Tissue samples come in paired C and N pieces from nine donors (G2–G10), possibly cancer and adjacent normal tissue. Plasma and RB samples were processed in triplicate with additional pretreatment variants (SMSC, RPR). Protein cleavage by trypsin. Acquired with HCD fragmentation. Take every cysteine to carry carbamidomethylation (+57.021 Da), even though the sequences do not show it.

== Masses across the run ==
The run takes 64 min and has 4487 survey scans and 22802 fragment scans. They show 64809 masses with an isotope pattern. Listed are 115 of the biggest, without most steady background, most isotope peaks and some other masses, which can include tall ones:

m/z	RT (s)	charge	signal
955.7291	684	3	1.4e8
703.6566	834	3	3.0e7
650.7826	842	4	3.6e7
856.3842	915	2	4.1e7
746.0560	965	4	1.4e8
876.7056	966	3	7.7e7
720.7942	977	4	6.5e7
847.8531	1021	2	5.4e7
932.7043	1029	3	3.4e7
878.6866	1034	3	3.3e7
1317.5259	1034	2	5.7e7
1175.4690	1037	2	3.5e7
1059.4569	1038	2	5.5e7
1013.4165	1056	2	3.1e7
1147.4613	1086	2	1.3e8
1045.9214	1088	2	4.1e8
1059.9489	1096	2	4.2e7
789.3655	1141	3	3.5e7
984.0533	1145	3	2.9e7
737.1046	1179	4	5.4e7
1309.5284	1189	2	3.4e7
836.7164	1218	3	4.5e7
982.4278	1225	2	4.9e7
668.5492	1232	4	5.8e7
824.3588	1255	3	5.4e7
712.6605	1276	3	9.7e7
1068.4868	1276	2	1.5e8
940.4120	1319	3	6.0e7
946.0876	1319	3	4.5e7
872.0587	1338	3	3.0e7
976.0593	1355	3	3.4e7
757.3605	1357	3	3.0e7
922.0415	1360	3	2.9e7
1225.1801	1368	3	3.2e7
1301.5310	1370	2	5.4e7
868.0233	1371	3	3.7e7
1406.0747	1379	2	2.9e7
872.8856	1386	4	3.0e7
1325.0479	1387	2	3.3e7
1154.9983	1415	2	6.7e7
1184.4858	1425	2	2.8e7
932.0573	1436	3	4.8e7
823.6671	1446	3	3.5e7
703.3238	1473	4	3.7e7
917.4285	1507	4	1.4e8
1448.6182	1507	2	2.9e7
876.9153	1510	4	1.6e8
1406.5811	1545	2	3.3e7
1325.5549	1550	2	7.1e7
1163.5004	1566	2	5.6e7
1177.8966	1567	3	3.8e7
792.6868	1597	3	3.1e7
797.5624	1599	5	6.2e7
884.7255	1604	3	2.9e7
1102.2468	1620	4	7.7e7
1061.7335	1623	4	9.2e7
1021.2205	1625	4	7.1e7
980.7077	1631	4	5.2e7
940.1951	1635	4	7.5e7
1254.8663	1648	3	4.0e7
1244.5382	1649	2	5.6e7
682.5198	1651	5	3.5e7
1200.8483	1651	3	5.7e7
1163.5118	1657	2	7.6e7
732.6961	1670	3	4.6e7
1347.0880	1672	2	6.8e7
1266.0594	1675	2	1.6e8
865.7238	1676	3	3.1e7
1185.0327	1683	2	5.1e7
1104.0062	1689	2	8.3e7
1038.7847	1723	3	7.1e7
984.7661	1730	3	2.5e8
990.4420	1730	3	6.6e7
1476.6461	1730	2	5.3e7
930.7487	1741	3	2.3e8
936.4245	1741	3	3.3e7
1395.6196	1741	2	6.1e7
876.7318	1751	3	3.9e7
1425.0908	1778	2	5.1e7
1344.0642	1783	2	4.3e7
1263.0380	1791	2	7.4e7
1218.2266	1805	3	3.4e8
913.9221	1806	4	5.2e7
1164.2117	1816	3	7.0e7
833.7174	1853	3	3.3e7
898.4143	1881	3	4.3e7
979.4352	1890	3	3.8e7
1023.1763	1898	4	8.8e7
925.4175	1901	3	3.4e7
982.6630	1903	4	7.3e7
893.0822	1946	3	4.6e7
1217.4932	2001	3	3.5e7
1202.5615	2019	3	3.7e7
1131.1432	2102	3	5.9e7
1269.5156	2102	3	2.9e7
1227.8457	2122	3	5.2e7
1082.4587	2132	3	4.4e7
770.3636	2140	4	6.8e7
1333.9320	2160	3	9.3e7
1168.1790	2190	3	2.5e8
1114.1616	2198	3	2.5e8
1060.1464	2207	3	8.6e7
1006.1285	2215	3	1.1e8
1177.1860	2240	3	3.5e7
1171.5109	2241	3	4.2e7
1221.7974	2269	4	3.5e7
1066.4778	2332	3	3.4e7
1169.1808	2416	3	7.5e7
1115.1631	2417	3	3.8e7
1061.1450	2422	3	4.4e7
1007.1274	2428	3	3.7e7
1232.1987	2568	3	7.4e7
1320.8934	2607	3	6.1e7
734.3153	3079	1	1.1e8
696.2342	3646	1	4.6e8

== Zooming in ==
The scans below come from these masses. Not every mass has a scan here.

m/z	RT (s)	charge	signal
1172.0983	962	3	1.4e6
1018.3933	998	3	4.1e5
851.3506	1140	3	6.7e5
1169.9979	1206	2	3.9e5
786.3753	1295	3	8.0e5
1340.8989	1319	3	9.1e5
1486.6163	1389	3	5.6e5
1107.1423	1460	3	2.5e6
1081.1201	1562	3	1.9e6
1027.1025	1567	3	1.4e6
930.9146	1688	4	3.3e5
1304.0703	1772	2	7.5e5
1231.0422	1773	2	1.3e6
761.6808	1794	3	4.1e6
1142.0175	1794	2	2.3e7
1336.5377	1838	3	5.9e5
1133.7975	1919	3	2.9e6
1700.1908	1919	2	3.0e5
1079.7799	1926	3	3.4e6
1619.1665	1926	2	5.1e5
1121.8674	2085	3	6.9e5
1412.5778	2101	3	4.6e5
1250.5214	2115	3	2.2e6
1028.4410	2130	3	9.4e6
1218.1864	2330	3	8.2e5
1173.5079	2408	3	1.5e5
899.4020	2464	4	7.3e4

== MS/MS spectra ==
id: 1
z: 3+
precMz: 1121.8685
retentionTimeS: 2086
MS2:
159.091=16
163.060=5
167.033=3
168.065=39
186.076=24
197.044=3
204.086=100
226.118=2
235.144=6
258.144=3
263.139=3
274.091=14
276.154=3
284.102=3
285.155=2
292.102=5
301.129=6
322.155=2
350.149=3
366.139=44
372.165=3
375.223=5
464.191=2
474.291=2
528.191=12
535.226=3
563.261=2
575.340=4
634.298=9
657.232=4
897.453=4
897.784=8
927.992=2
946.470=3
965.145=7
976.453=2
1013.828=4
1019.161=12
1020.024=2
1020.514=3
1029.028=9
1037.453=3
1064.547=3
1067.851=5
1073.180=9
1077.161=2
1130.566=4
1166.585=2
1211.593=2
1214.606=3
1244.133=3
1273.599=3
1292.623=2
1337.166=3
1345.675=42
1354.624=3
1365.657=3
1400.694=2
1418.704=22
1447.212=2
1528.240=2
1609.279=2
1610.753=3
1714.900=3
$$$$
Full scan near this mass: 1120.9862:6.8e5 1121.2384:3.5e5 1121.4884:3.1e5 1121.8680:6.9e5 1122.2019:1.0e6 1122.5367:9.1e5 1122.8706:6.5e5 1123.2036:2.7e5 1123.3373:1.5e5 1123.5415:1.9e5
Matched peaks:
159.091	imm. W
168.065	HexNAc-2H2O oxonium
186.076	HexNAc-H2O oxonium
204.086	HexNAc oxonium
235.144	a2
258.144	y2-H2O
263.139	b2
276.154	y2
301.129	internal-WN
322.155	internal-YW-CO
350.149	internal-YW
366.139	HexHexNAc oxonium
372.165	internal-WNA
375.223	y3
464.191	internal-YWN
474.291	y4
528.191	Hex2HexNAc oxonium
535.226	internal-YWNA
563.261	b4
575.340	y5
634.298	b5
897.453	Y1+++
897.784	Y1+++ 13C
965.145	Y2+++
976.453	b9
1013.828	Y2+Fuc+++
1019.161	Y3+++
1020.024	y19++
1073.180	Y4+++
1244.133	Y0++
1345.675	Y1++
1418.704	Y1+Fuc++
1447.212	Y2++
1528.240	Y3++
1609.279	Y4++
Hits:
- VYWNAPSSAPNHTQFLVTVVEK plus an N-glycan near 876 Da; its composition is open	90%

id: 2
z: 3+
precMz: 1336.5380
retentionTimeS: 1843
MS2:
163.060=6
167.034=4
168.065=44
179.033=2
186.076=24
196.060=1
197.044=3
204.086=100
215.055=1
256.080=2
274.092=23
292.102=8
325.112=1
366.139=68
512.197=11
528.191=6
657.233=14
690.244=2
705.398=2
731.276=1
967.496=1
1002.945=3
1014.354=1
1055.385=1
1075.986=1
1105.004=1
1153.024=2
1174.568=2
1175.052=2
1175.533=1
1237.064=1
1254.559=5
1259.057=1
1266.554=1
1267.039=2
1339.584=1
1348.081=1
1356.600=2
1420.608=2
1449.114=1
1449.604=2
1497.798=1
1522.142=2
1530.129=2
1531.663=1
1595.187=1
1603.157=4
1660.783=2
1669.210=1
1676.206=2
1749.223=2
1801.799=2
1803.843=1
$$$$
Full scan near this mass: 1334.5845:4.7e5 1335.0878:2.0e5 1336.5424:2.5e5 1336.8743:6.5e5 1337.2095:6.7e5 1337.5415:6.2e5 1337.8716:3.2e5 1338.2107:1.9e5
Matched peaks: no ion series assigned
Hits: no peptide assigned

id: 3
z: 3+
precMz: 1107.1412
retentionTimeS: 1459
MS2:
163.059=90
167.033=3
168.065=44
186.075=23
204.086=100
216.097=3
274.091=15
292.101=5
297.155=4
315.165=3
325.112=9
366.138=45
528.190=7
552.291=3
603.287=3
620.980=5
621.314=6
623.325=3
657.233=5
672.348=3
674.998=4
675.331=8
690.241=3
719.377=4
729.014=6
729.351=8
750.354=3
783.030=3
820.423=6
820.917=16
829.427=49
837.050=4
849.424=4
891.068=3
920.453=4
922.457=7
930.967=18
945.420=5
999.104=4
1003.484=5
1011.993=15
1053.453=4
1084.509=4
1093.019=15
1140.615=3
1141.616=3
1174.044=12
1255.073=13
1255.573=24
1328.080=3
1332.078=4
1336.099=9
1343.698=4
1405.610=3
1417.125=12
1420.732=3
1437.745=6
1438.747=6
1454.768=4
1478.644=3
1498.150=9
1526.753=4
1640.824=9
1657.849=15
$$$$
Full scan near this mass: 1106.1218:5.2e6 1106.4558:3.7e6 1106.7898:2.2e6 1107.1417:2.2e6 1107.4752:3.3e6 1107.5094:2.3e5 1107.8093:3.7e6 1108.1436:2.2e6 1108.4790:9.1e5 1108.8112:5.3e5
Matched peaks: no ion series assigned
Hits: no peptide assigned

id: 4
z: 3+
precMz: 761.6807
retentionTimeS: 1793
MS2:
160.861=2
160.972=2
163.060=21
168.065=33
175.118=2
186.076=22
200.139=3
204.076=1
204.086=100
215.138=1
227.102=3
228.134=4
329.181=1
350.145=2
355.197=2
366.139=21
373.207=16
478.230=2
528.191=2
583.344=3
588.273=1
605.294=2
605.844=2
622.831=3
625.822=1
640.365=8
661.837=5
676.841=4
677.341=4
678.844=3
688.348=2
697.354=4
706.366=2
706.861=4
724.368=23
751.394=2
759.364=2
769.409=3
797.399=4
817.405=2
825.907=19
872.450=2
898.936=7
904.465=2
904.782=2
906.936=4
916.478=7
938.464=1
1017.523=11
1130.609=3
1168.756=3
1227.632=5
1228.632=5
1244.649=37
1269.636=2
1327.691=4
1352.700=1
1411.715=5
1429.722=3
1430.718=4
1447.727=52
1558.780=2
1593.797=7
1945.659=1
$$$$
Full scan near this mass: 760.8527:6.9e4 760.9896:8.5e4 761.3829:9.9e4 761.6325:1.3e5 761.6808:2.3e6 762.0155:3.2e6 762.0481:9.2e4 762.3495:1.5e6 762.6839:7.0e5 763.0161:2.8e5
Matched peaks:
168.065	HexNAc-2H2O oxonium
186.076	HexNAc-H2O oxonium
200.139	a2
204.086	HexNAc oxonium
215.138	internal-LT
227.102	internal-PE
228.134	b2
329.181	b3
355.197	y3-H2O
366.139	HexHexNAc oxonium
373.207	y3
528.191	Hex2HexNAc oxonium
583.344	y5
605.294	b5
622.831	Y0++
640.365	y6
724.368	Y1++
751.394	y7-H2O
759.364	b7
769.409	y7
797.399	Y1+Fuc++
825.907	Y2++
872.450	b8
898.936	Y2+Fuc++
906.936	Y3++
916.478	y8
1017.523	y9
1130.609	y10
1244.649	Y0
1447.727	Y1
1593.797	Y1+Fuc
Hits:
- N(HexNAc2Hex3Fuc1)LTFEGPLPEK	90%

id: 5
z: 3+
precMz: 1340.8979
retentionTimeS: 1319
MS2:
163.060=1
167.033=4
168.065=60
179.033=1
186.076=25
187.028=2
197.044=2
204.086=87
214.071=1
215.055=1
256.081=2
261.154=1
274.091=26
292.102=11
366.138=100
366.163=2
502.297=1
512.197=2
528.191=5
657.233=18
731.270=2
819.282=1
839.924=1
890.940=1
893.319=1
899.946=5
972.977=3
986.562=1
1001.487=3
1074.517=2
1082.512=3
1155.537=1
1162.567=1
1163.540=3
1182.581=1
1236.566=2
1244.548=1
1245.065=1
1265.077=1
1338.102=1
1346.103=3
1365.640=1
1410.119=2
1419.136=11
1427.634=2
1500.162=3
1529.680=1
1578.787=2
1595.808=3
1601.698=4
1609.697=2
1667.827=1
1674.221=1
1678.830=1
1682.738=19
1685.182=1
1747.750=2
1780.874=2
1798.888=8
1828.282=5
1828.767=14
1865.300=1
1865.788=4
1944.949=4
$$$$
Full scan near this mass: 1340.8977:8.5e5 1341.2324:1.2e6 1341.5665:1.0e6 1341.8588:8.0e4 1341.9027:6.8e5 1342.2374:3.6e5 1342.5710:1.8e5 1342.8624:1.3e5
Matched peaks:
168.065	HexNAc-2H2O oxonium
186.076	HexNAc-H2O oxonium
204.086	HexNAc oxonium
261.154	y2
274.091	NeuAc-H2O oxonium
292.102	NeuAc oxonium
366.138	HexHexNAc oxonium
502.297	y4
512.197	HexHexNAcFuc oxonium
528.191	Hex2HexNAc oxonium
657.233	HexHexNAcNeuAc oxonium
899.946	Y1++
972.977	Y1+Fuc++
986.562	y10
1001.487	Y2++
1074.517	Y2+Fuc++
1082.512	Y3++
1163.540	Y4++
1244.548	Y5++
1595.808	Y0
1798.888	Y1
1944.949	Y1+Fuc
Hits:
- EAGN(HexNAc5Hex6Fuc1NeuAc1)HTSGAGLVQINK	90%

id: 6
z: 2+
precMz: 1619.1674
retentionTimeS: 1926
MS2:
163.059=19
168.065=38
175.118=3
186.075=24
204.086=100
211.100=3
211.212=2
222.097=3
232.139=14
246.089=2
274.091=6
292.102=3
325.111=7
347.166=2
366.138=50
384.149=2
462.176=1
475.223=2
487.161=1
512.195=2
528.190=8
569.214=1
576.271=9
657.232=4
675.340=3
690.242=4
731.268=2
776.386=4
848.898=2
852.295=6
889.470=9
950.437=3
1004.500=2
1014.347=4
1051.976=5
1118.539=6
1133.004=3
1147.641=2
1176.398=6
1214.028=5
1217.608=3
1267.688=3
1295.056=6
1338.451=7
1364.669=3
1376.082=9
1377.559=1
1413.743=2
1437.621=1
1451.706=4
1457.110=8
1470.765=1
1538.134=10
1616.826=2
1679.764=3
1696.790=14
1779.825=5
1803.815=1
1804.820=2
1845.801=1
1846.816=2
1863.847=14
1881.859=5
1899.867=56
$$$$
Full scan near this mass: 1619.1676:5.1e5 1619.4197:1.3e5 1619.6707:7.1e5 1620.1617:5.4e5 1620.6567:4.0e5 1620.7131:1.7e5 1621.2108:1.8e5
Matched peaks:
168.065	HexNAc-2H2O oxonium
175.118	y1
186.075	HexNAc-H2O oxonium
204.086	HexNAc oxonium
232.139	y2
246.089	b2
347.166	y3
366.138	HexHexNAc oxonium
462.176	b4-H2O
475.223	y4
528.190	Hex2HexNAc oxonium
576.271	y5
675.340	y6
776.386	y7
848.898	Y0++
889.470	y8
950.437	Y1++
1004.500	y9
1051.976	Y2++
1118.539	y10
1133.004	Y3++
1214.028	Y4++
1217.608	y11
1295.056	Y5++
1364.669	y12
1451.706	y13
1696.790	Y0
1899.867	Y1
Hits:
- NMSFVNDLTVTQDGR, glycosylated (about 1541 Da of glycan, composition uncertain)	90%

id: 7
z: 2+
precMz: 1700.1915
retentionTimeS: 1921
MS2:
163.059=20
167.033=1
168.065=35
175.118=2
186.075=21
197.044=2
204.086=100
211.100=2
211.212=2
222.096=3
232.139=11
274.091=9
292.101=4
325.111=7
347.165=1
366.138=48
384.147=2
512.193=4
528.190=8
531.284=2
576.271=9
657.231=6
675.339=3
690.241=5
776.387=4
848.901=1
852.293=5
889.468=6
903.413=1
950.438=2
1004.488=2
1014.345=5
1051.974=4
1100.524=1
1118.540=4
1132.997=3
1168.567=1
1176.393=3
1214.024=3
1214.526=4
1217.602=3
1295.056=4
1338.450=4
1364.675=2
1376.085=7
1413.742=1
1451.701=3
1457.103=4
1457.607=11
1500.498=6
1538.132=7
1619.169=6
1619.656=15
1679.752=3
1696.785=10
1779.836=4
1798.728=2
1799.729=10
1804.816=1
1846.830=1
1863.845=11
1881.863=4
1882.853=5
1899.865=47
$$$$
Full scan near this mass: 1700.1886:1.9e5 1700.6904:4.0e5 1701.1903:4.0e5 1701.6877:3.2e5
Matched peaks:
168.065	HexNAc-2H2O oxonium
175.118	y1
186.075	HexNAc-H2O oxonium
204.086	HexNAc oxonium
232.139	y2
347.165	y3
366.138	HexHexNAc oxonium
528.190	Hex2HexNAc oxonium
576.271	y5
675.339	y6
776.387	y7
848.901	Y0++
889.468	y8
950.438	Y1++
1004.488	y9
1051.974	Y2++
1100.524	y10-H2O
1118.540	y10
1132.997	Y3++
1214.024	Y4++
1214.526	Y4++ 13C
1217.602	y11
1295.056	Y5++
1364.675	y12
1451.701	y13
1696.785	Y0
1899.865	Y1
Hits:
- NMSFVNDLTVTQDGR with an N-glycan of about 1703 Da, composition not settled	90%

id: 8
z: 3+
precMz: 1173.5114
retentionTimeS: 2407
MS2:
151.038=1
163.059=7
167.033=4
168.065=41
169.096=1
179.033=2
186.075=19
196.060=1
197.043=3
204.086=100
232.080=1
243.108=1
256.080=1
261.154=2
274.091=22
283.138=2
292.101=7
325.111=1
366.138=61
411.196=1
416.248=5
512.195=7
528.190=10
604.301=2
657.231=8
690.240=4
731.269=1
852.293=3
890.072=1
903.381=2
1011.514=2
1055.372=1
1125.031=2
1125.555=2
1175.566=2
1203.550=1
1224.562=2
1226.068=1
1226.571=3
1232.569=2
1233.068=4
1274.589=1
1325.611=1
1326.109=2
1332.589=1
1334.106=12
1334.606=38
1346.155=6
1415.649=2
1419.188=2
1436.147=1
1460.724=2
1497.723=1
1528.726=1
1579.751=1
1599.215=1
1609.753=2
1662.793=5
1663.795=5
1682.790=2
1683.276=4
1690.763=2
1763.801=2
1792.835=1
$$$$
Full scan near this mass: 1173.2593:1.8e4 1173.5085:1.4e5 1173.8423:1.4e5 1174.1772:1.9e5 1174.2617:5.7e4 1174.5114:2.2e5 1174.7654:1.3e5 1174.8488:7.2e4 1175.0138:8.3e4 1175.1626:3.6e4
Matched peaks: no ion series assigned
Hits: unidentified

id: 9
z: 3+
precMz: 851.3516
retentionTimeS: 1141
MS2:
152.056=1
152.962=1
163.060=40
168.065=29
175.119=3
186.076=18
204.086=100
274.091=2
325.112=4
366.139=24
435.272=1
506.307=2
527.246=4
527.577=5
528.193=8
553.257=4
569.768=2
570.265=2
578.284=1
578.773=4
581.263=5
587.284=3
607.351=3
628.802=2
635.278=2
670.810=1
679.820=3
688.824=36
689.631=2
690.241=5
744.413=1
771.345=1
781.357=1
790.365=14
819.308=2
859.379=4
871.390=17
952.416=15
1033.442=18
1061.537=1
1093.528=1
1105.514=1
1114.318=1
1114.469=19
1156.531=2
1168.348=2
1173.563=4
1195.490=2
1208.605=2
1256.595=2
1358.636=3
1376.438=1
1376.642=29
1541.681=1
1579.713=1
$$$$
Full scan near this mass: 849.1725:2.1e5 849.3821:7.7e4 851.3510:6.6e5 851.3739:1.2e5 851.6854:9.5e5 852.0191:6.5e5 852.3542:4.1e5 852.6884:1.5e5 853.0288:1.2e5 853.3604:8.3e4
Matched peaks:
168.065	HexNAc-2H2O oxonium
175.119	y1
186.076	HexNAc-H2O oxonium
204.086	HexNAc oxonium
366.139	HexHexNAc oxonium
435.272	y3
506.307	y4
527.246	Y2+++
527.577	Y2+++ 13C
528.193	Hex2HexNAc oxonium
581.263	Y3+++
587.284	Y0++
607.351	y5
635.278	Y4+++
688.824	Y1++
744.413	y6
790.365	Y2++
871.390	Y3++
952.416	Y4++
1033.442	Y5++
1173.563	Y0
1376.642	Y1
1579.713	Y2
Hits:
- EADN(HexNAc2Hex6)HTAFIR	90%

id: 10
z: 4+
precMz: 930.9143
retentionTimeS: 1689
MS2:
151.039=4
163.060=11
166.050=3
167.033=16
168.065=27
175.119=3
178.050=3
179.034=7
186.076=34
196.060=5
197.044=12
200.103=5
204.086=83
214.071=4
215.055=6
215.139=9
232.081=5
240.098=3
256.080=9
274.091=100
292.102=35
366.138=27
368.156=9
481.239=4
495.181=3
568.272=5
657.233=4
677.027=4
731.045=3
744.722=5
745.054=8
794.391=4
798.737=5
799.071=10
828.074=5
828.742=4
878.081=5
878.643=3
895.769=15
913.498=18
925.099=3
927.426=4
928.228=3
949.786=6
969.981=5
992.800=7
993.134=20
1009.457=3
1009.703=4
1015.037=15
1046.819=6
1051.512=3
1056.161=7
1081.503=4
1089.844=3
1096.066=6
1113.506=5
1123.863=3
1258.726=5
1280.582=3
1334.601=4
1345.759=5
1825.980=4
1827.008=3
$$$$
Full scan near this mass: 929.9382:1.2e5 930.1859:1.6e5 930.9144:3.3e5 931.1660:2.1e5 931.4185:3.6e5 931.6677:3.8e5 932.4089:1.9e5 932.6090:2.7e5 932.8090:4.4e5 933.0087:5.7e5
Matched peaks: no ion series assigned
Hits: unassigned

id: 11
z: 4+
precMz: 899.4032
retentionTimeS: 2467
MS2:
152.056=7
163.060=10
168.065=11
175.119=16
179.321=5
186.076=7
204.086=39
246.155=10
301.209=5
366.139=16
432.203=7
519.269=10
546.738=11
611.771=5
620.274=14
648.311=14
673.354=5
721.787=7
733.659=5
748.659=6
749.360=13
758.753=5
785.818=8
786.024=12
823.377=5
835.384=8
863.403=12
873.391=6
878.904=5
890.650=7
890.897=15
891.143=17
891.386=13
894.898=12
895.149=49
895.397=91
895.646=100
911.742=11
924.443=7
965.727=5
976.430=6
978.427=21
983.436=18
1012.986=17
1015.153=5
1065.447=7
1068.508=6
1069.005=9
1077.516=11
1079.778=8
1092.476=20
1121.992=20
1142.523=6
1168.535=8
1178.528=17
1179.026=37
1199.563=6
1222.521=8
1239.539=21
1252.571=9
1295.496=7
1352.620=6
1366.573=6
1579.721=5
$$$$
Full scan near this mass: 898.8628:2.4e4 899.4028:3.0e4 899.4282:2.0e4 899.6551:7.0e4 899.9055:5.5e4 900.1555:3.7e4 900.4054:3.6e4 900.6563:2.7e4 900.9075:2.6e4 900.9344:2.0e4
Matched peaks:
175.119	y1
246.155	y2
432.203	y7++
519.269	y4
546.738	y9++
620.274	y10++
648.311	y5
721.787	b12++
749.360	y6
785.818	b13++
786.024	b20+++
863.403	y7
894.898	p-H2O++++
895.149	p-NH3++++
895.397	p-NH3++++ 13C
895.646	p-NH3++++ 13C2
978.427	y8
1012.986	y17++
1065.447	b18++
1068.508	y18-NH3++
1069.005	y18-NH3++ 13C
1092.476	y9
1121.992	b19++
1178.528	b20++
1179.026	b20++ 13C
1222.521	y10-NH3
1239.539	y10
1295.496	b11
1352.620	y11
Hits:
- N(deam)GSDCPDKFCLFQSETKNLLFNDNTECLAR	80%

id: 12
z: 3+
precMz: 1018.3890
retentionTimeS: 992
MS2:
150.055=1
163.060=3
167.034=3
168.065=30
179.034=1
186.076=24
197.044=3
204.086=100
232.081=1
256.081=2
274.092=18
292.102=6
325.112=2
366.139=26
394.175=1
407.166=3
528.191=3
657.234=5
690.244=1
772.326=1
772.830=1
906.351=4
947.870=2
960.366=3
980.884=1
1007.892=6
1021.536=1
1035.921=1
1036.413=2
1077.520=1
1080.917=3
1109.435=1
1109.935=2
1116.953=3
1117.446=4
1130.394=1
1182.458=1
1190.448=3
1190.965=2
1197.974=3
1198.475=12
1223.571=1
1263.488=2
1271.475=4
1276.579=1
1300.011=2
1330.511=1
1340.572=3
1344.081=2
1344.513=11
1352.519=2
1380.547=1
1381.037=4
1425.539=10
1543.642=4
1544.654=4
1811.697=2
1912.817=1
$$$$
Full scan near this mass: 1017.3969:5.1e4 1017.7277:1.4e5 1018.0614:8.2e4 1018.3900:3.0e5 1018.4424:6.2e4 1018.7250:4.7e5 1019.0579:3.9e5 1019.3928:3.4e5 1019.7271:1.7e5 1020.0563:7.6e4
Matched peaks:
168.065	HexNAc-2H2O oxonium
186.076	HexNAc-H2O oxonium
204.086	HexNAc oxonium
366.139	HexHexNAc oxonium
394.175	y3
528.191	Hex2HexNAc oxonium
657.234	y11-NH3++
906.351	Y0++
1007.892	Y1++
1080.917	Y1+Fuc++
1109.435	Y2++
1109.935	Y2++ 13C
1130.394	y9
1182.458	Y2+Fuc++
1190.448	Y3++
1271.475	b11-H2O
1330.511	y11
1352.519	Y5++
1811.697	Y0
Hits:
- NETHSICTACDESCK carrying about 1241 Da of N-glycan of unsettled composition	90%

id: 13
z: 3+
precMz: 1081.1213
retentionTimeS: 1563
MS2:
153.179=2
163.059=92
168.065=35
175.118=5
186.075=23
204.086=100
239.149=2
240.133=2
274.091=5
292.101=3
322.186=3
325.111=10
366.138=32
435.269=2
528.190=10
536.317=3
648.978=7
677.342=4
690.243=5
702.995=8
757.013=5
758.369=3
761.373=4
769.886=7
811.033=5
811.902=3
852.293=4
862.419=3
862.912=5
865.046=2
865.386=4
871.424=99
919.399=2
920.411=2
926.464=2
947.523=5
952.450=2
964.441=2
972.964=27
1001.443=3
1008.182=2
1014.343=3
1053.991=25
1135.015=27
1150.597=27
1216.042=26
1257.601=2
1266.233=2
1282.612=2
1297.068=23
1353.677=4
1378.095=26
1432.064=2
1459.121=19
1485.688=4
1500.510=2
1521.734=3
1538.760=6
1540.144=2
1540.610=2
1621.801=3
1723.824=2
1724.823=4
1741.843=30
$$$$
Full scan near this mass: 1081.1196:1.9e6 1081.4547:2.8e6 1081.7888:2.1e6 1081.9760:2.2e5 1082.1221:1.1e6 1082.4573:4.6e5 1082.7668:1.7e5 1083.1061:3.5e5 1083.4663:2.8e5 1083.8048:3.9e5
Matched peaks:
168.065	HexNAc-2H2O oxonium
175.118	y1
186.075	HexNAc-H2O oxonium
204.086	HexNAc oxonium
239.149	b2-H2O
240.133	b2-NH3
322.186	y2
366.138	HexHexNAc oxonium
435.269	y3
528.190	Hex2HexNAc oxonium
536.317	y4
648.978	Y2+++
702.995	Y3+++
757.013	Y4+++
769.886	Y0++
811.033	Y5+++
871.424	Y1++
926.464	y7
972.964	Y2++
1053.991	Y3++
1135.015	Y4++
1216.042	Y5++
1282.612	y11
1538.760	Y0
1741.843	Y1
Hits:
- KQNNGAFNETLFR carrying about 1703 Da of N-glycan of unsettled composition	90%

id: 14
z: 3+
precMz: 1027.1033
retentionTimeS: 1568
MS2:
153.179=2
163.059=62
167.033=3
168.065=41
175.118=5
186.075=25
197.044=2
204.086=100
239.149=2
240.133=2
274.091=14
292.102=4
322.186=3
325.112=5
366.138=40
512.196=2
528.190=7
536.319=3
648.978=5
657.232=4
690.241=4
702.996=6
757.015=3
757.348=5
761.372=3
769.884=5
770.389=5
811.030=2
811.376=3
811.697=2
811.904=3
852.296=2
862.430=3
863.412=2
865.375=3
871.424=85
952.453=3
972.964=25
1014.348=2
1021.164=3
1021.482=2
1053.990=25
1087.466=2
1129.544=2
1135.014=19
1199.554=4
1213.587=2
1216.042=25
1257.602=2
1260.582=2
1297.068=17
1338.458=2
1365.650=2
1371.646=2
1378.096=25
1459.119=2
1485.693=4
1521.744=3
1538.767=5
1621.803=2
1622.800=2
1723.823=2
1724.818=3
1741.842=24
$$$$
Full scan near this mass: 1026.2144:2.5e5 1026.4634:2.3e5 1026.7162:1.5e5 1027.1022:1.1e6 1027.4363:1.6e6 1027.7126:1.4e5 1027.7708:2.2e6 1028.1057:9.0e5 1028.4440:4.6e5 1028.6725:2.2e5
Matched peaks:
168.065	HexNAc-2H2O oxonium
175.118	y1
186.075	HexNAc-H2O oxonium
204.086	HexNAc oxonium
239.149	b2-H2O
240.133	b2-NH3
322.186	y2
366.138	HexHexNAc oxonium
528.190	Hex2HexNAc oxonium
536.319	y4
648.978	Y2+++
702.996	Y3+++
757.015	Y4+++
757.348	Y4+++ 13C
769.884	Y0++
770.389	Y0++ 13C
811.030	Y5+++
871.424	Y1++
972.964	Y2++
1053.990	Y3++
1087.466	b10-NH3
1135.014	Y4++
1216.042	Y5++
1538.767	Y0
1741.842	Y1
Hits:
- KQNNGAFNETLFR plus an N-glycan near 1541 Da; its composition is open	90%

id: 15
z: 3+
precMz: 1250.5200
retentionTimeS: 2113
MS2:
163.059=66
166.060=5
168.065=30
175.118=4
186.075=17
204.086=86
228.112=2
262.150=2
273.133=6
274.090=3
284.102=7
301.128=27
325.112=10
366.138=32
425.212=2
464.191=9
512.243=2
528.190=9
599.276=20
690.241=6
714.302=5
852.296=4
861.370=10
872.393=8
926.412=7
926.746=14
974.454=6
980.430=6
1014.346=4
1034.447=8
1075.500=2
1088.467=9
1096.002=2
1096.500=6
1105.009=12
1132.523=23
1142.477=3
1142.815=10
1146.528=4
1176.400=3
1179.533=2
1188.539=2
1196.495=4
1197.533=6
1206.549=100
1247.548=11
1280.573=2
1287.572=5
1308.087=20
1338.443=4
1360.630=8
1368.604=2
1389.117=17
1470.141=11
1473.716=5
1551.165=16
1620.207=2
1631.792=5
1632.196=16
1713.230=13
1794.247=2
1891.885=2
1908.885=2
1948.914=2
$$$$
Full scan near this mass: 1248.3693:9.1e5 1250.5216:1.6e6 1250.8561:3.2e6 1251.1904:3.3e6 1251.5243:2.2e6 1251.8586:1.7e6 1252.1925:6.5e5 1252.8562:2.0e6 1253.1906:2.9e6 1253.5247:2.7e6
Matched peaks:
168.065	HexNAc-2H2O oxonium
175.118	y1
186.075	HexNAc-H2O oxonium
204.086	HexNAc oxonium
262.150	y2
273.133	a2
301.128	b2
366.138	HexHexNAc oxonium
425.212	y3
464.191	b3
512.243	y4
528.190	Hex2HexNAc oxonium
599.276	y5
714.302	y6
861.370	y7
872.393	Y2+++
926.412	Y3+++
926.746	Y3+++ 13C
974.454	y8
980.430	Y4+++
1034.447	Y5+++
1075.500	y9
1105.009	Y0++
1132.523	y10
1206.549	Y1++
1247.548	y11
1308.087	Y2++
1360.630	y12
1389.117	Y3++
1470.141	Y4++
1473.716	y13
1551.165	Y5++
1631.792	y15
1908.885	y17
Hits:
- YHYNGTLLDGTLFDSSYSR with an N-glycan of about 1541 Da, composition not settled	90%

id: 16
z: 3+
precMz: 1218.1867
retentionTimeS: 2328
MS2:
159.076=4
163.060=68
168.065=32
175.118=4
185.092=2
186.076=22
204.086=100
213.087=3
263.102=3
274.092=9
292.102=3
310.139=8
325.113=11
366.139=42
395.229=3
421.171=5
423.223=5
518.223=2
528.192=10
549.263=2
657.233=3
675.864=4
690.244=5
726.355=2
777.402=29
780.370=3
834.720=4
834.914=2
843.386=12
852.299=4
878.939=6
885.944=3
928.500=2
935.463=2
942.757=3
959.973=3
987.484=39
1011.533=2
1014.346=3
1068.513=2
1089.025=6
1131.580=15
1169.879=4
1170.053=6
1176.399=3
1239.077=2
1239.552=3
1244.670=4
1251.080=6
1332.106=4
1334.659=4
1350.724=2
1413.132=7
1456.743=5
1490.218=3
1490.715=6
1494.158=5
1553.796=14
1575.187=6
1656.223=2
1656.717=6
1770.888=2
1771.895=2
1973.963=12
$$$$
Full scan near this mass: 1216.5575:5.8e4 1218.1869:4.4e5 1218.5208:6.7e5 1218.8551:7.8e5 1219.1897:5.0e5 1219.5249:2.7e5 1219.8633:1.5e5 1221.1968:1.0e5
Matched peaks:
159.076	b2
168.065	HexNAc-2H2O oxonium
175.118	y1
185.092	internal-DP-CO
186.076	HexNAc-H2O oxonium
204.086	HexNAc oxonium
213.087	internal-DP
263.102	internal-FD
274.092	NeuAc-H2O oxonium
292.102	NeuAc oxonium
310.139	internal-DPP
366.139	HexHexNAc oxonium
421.171	b4
423.223	internal-PPDI
518.223	b5
528.192	Hex2HexNAc oxonium
657.233	HexHexNAcNeuAc oxonium
675.864	y12++
726.355	Y2+++
780.370	Y3+++
843.386	b8
885.944	Y0++
928.500	y8
987.484	Y1++
1089.025	Y2++
1170.053	Y3++
1251.080	Y4++
1332.106	Y5++
1350.724	y12
1770.888	Y0
1771.895	Y0 13C
1973.963	Y1
Hits:
- SAFDPPDIPVCLLGNR carrying about 1882 Da of N-glycan of unsettled composition	90%

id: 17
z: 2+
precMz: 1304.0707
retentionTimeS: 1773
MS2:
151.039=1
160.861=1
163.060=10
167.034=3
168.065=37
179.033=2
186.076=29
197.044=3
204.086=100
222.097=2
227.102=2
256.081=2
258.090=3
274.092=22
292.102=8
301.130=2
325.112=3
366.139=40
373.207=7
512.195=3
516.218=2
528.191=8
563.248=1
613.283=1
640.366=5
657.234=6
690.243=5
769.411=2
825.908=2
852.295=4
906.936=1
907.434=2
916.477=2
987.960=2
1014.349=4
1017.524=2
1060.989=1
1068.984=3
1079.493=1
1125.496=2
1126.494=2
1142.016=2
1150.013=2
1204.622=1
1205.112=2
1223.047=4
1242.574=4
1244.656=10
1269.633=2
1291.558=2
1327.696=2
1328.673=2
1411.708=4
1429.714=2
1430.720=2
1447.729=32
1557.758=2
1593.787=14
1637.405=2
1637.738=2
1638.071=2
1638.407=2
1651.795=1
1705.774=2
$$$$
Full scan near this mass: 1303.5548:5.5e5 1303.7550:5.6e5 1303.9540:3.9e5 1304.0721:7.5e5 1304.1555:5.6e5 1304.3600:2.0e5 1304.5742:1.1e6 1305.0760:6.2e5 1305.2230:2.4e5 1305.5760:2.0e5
Matched peaks:
168.065	HexNAc-2H2O oxonium
186.076	HexNAc-H2O oxonium
204.086	HexNAc oxonium
227.102	internal-PE
366.139	HexHexNAc oxonium
373.207	y3
512.195	HexHexNAcFuc oxonium
528.191	Hex2HexNAc oxonium
640.366	y6
769.411	y7
825.908	Y2++
906.936	Y3++
907.434	Y3++ 13C
916.477	y8
987.960	Y4++
1017.524	y9
1068.984	Y5++
1244.656	Y0
1447.729	Y1
1593.787	Y1+Fuc
Hits:
- NLTFEGPLPEK plus an N-glycan near 1362 Da; its composition is open	90%

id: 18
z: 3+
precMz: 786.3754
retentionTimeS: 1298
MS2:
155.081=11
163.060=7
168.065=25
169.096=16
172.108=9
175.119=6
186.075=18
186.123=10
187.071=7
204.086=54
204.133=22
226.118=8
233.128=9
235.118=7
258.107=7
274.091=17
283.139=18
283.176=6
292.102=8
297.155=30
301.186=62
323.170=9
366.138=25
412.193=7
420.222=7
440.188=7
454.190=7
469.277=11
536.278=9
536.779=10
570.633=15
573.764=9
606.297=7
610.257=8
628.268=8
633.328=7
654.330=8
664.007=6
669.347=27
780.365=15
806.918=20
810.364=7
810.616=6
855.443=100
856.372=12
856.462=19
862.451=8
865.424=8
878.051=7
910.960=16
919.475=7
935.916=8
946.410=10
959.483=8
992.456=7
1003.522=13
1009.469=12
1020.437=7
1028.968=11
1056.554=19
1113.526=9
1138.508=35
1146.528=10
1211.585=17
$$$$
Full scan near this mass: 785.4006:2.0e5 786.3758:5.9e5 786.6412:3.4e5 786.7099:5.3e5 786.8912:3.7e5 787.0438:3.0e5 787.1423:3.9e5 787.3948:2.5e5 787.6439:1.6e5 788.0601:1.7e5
Matched peaks:
186.123	y2-H2O
204.133	y2
226.118	internal-APG
283.176	y3-H2O
301.186	y3
323.170	internal-PAPG
412.193	a5
440.188	b5
469.277	y5
573.764	b12++
606.297	y13++
610.257	b7-H2O
628.268	b7
780.365	p-H2O+++
865.424	y18++
935.916	b20-H2O++
1009.469	b11
1028.968	b22++
1146.528	b12
1211.585	y13
Hits:
- SGSAHSTPNLGHPEDSGVSAPAPGK	90%

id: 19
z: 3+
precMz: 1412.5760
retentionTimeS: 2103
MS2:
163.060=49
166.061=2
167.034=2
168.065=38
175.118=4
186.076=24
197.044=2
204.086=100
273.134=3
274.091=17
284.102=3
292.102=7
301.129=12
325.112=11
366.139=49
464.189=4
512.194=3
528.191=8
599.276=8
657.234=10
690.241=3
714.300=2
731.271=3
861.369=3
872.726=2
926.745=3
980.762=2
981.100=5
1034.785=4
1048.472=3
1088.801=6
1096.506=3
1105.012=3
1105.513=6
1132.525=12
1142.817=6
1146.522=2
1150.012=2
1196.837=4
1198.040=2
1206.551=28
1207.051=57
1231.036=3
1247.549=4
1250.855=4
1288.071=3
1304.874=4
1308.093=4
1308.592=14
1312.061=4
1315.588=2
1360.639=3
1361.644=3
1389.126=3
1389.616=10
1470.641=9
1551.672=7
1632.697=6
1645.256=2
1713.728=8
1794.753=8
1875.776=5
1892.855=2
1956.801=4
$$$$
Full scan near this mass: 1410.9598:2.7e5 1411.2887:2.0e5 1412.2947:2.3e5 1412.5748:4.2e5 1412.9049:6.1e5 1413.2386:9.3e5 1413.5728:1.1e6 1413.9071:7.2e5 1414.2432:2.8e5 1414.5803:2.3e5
Matched peaks:
168.065	HexNAc-2H2O oxonium
175.118	y1
186.076	HexNAc-H2O oxonium
204.086	HexNAc oxonium
273.134	a2
301.129	b2
366.139	HexHexNAc oxonium
464.189	b3
528.191	Hex2HexNAc oxonium
599.276	y5
714.300	y6
861.369	y7
1105.012	Y0++
1105.513	Y0++ 13C
1132.525	y10
1206.551	Y1++
1207.051	Y1++ 13C
1247.549	y11
1308.093	Y2++
1360.639	y12
1361.644	y12 13C
1389.126	Y3++
Hits:
- YHYNGTLLDGTLFDSSYSR with an N-glycan of about 2027 Da, composition not settled	90%

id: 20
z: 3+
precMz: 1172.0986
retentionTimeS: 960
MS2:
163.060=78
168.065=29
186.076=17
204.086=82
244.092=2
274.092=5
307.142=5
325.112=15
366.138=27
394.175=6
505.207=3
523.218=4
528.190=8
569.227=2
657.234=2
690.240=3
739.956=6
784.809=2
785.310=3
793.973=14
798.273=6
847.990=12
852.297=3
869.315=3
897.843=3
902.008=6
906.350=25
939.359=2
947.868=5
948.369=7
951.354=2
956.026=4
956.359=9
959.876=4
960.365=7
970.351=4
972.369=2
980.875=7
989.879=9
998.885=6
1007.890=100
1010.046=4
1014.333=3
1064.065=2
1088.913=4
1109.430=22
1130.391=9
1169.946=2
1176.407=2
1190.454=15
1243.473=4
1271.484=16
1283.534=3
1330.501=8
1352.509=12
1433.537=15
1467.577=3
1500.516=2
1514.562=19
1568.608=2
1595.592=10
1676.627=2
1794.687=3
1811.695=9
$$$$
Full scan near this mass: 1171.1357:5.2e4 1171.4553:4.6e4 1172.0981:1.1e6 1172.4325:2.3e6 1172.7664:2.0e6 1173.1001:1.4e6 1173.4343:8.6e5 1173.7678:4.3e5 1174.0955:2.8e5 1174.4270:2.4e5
Matched peaks:
168.065	HexNAc-2H2O oxonium
186.076	HexNAc-H2O oxonium
204.086	HexNAc oxonium
244.092	b2
307.142	y2
366.138	HexHexNAc oxonium
394.175	y3
505.207	y4-H2O
523.218	y4
528.190	Hex2HexNAc oxonium
569.227	b5
739.956	Y2+++
784.809	y13++
785.310	y13++ 13C
793.973	Y3+++
798.273	y6
847.990	Y4+++
869.315	y7
902.008	Y5+++
906.350	Y0++
970.351	y8
1007.890	Y1++
1109.430	Y2++
1130.391	y9
1190.454	Y3++
1243.473	y10
1271.484	b11-H2O
1330.501	y11
1352.509	Y5++
1467.577	y12
1568.608	y13
1811.695	Y0
Hits:
- NETHSICTACDESCK plus an N-glycan near 1703 Da; its composition is open	90%

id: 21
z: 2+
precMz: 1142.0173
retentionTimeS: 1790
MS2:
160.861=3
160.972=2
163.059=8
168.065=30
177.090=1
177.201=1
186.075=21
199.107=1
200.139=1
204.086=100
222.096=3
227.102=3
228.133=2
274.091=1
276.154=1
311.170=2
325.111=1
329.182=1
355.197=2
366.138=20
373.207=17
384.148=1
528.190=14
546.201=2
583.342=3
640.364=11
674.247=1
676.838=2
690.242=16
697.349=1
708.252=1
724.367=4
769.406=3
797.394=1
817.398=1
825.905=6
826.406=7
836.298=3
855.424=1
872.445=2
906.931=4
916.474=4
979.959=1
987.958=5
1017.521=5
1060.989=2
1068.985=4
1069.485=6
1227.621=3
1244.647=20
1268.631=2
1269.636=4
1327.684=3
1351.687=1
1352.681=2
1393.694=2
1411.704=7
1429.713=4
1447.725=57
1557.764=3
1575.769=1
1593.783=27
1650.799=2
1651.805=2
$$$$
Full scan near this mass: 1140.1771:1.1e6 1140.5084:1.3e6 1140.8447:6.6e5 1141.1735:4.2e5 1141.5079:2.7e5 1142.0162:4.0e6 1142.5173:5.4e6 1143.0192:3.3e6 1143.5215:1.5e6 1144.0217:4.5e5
Matched peaks:
168.065	HexNAc-2H2O oxonium
186.075	HexNAc-H2O oxonium
199.107	internal-PE-CO
200.139	a2
204.086	HexNAc oxonium
227.102	internal-PE
228.133	b2
276.154	y2
311.170	b3-H2O
329.182	b3
355.197	y3-H2O
366.138	HexHexNAc oxonium
373.207	y3
528.190	Hex2HexNAc oxonium
583.342	y5
640.364	y6
724.367	Y1++
769.406	y7
797.394	Y1+Fuc++
825.905	Y2++
826.406	Y2++ 13C
855.424	b8-NH3
872.445	b8
906.931	Y3++
916.474	y8
987.958	Y4++
1017.521	y9
1068.985	Y5++
1069.485	Y5++ 13C
1244.647	Y0
1447.725	Y1
1593.783	Y1+Fuc
1650.799	Y2
1651.805	Y2 13C
Hits:
- N(HexNAc2Hex3Fuc1)LTFEGPLPEK	90%

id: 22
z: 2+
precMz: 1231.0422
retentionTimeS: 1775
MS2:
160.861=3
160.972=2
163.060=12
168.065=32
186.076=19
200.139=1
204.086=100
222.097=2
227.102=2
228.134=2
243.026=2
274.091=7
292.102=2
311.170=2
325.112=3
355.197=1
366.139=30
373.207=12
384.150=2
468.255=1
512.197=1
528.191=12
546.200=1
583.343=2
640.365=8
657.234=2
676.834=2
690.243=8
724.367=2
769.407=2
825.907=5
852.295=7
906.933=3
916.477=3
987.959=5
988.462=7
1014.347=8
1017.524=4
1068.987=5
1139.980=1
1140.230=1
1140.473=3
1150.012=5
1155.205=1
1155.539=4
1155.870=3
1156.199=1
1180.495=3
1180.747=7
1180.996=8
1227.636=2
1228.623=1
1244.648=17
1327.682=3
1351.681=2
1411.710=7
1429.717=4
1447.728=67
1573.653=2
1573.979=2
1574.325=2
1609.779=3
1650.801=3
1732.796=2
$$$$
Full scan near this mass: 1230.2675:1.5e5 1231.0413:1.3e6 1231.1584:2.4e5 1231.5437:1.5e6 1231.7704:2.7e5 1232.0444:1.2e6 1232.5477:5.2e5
Matched peaks:
168.065	HexNAc-2H2O oxonium
186.076	HexNAc-H2O oxonium
200.139	a2
204.086	HexNAc oxonium
227.102	internal-PE
228.134	b2
311.170	b3-H2O
355.197	y3-H2O
366.139	HexHexNAc oxonium
373.207	y3
528.191	Hex2HexNAc oxonium
583.343	y5
640.365	y6
724.367	Y1++
769.407	y7
825.907	Y2++
906.933	Y3++
916.477	y8
987.959	Y4++
988.462	Y4++ 13C
1017.524	y9
1068.987	Y5++
1244.648	Y0
1447.728	Y1
1650.801	Y2
Hits:
- NLTFEGPLPEK with an N-glycan of about 1216 Da, composition not settled	90%

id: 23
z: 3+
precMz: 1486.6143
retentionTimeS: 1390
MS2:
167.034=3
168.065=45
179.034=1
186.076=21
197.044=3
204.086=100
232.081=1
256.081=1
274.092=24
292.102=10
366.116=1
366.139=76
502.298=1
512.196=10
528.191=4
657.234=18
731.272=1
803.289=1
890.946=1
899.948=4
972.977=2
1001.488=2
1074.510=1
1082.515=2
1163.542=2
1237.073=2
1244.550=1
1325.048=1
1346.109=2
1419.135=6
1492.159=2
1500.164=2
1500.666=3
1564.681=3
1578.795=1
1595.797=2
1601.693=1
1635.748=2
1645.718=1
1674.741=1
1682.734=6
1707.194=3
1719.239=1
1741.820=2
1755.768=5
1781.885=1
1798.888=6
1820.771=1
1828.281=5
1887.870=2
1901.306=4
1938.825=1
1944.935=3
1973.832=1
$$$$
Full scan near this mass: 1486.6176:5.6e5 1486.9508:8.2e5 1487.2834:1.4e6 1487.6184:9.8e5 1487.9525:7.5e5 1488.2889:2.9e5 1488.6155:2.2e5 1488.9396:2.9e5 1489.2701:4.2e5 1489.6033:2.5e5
Matched peaks: no ion series assigned
Hits: none found

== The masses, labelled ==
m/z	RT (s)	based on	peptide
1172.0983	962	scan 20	NETHSICTACDESCK plus an N-glycan near 1703 Da; its composition is open
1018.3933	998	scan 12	NETHSICTACDESCK plus an N-glycan near 1241 Da; its composition is open
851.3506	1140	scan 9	EADN(HexNAc2Hex6)HTAFIR
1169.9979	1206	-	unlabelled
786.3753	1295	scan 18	SGSAHSTPNLGHPEDSGVSAPAPGK
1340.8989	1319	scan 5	EAGN(HexNAc5Hex6Fuc1NeuAc1)HTSGAGLVQINK
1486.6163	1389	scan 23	unlabelled
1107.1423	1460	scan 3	unlabelled
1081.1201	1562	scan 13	KQNNGAFNETLFR carrying about 1703 Da of N-glycan of unsettled composition
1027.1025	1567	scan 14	KQNNGAFNETLFR carrying about 1541 Da of N-glycan of unsettled composition
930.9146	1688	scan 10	unlabelled
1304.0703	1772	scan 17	NLTFEGPLPEK, glycosylated (about 1362 Da of glycan, composition uncertain)
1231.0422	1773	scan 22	NLTFEGPLPEK plus an N-glycan near 1216 Da; its composition is open
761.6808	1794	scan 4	N(HexNAc2Hex3Fuc1)LTFEGPLPEK
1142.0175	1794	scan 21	N(HexNAc2Hex3Fuc1)LTFEGPLPEK
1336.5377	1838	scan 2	unlabelled
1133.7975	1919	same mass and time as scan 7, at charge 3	NMSFVNDLTVTQDGR, glycosylated (about 1703 Da of glycan, composition uncertain)
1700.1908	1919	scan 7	NMSFVNDLTVTQDGR, glycosylated (about 1703 Da of glycan, composition uncertain)
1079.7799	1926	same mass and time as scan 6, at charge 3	NMSFVNDLTVTQDGR carrying about 1541 Da of N-glycan of unsettled composition
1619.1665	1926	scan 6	NMSFVNDLTVTQDGR with an N-glycan of about 1541 Da, composition not settled
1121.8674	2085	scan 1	VYWNAPSSAPNHTQFLVTVVEK plus an N-glycan near 876 Da; its composition is open
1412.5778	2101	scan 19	YHYNGTLLDGTLFDSSYSR with an N-glycan of about 2027 Da, composition not settled
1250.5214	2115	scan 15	YHYNGTLLDGTLFDSSYSR plus an N-glycan near 1541 Da; its composition is open
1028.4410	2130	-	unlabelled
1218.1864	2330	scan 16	SAFDPPDIPVCLLGNR with an N-glycan of about 1882 Da, composition not settled
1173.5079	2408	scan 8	unlabelled
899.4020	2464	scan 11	N(deam)GSDCPDKFCLFQSETKNLLFNDNTECLAR (uncertain)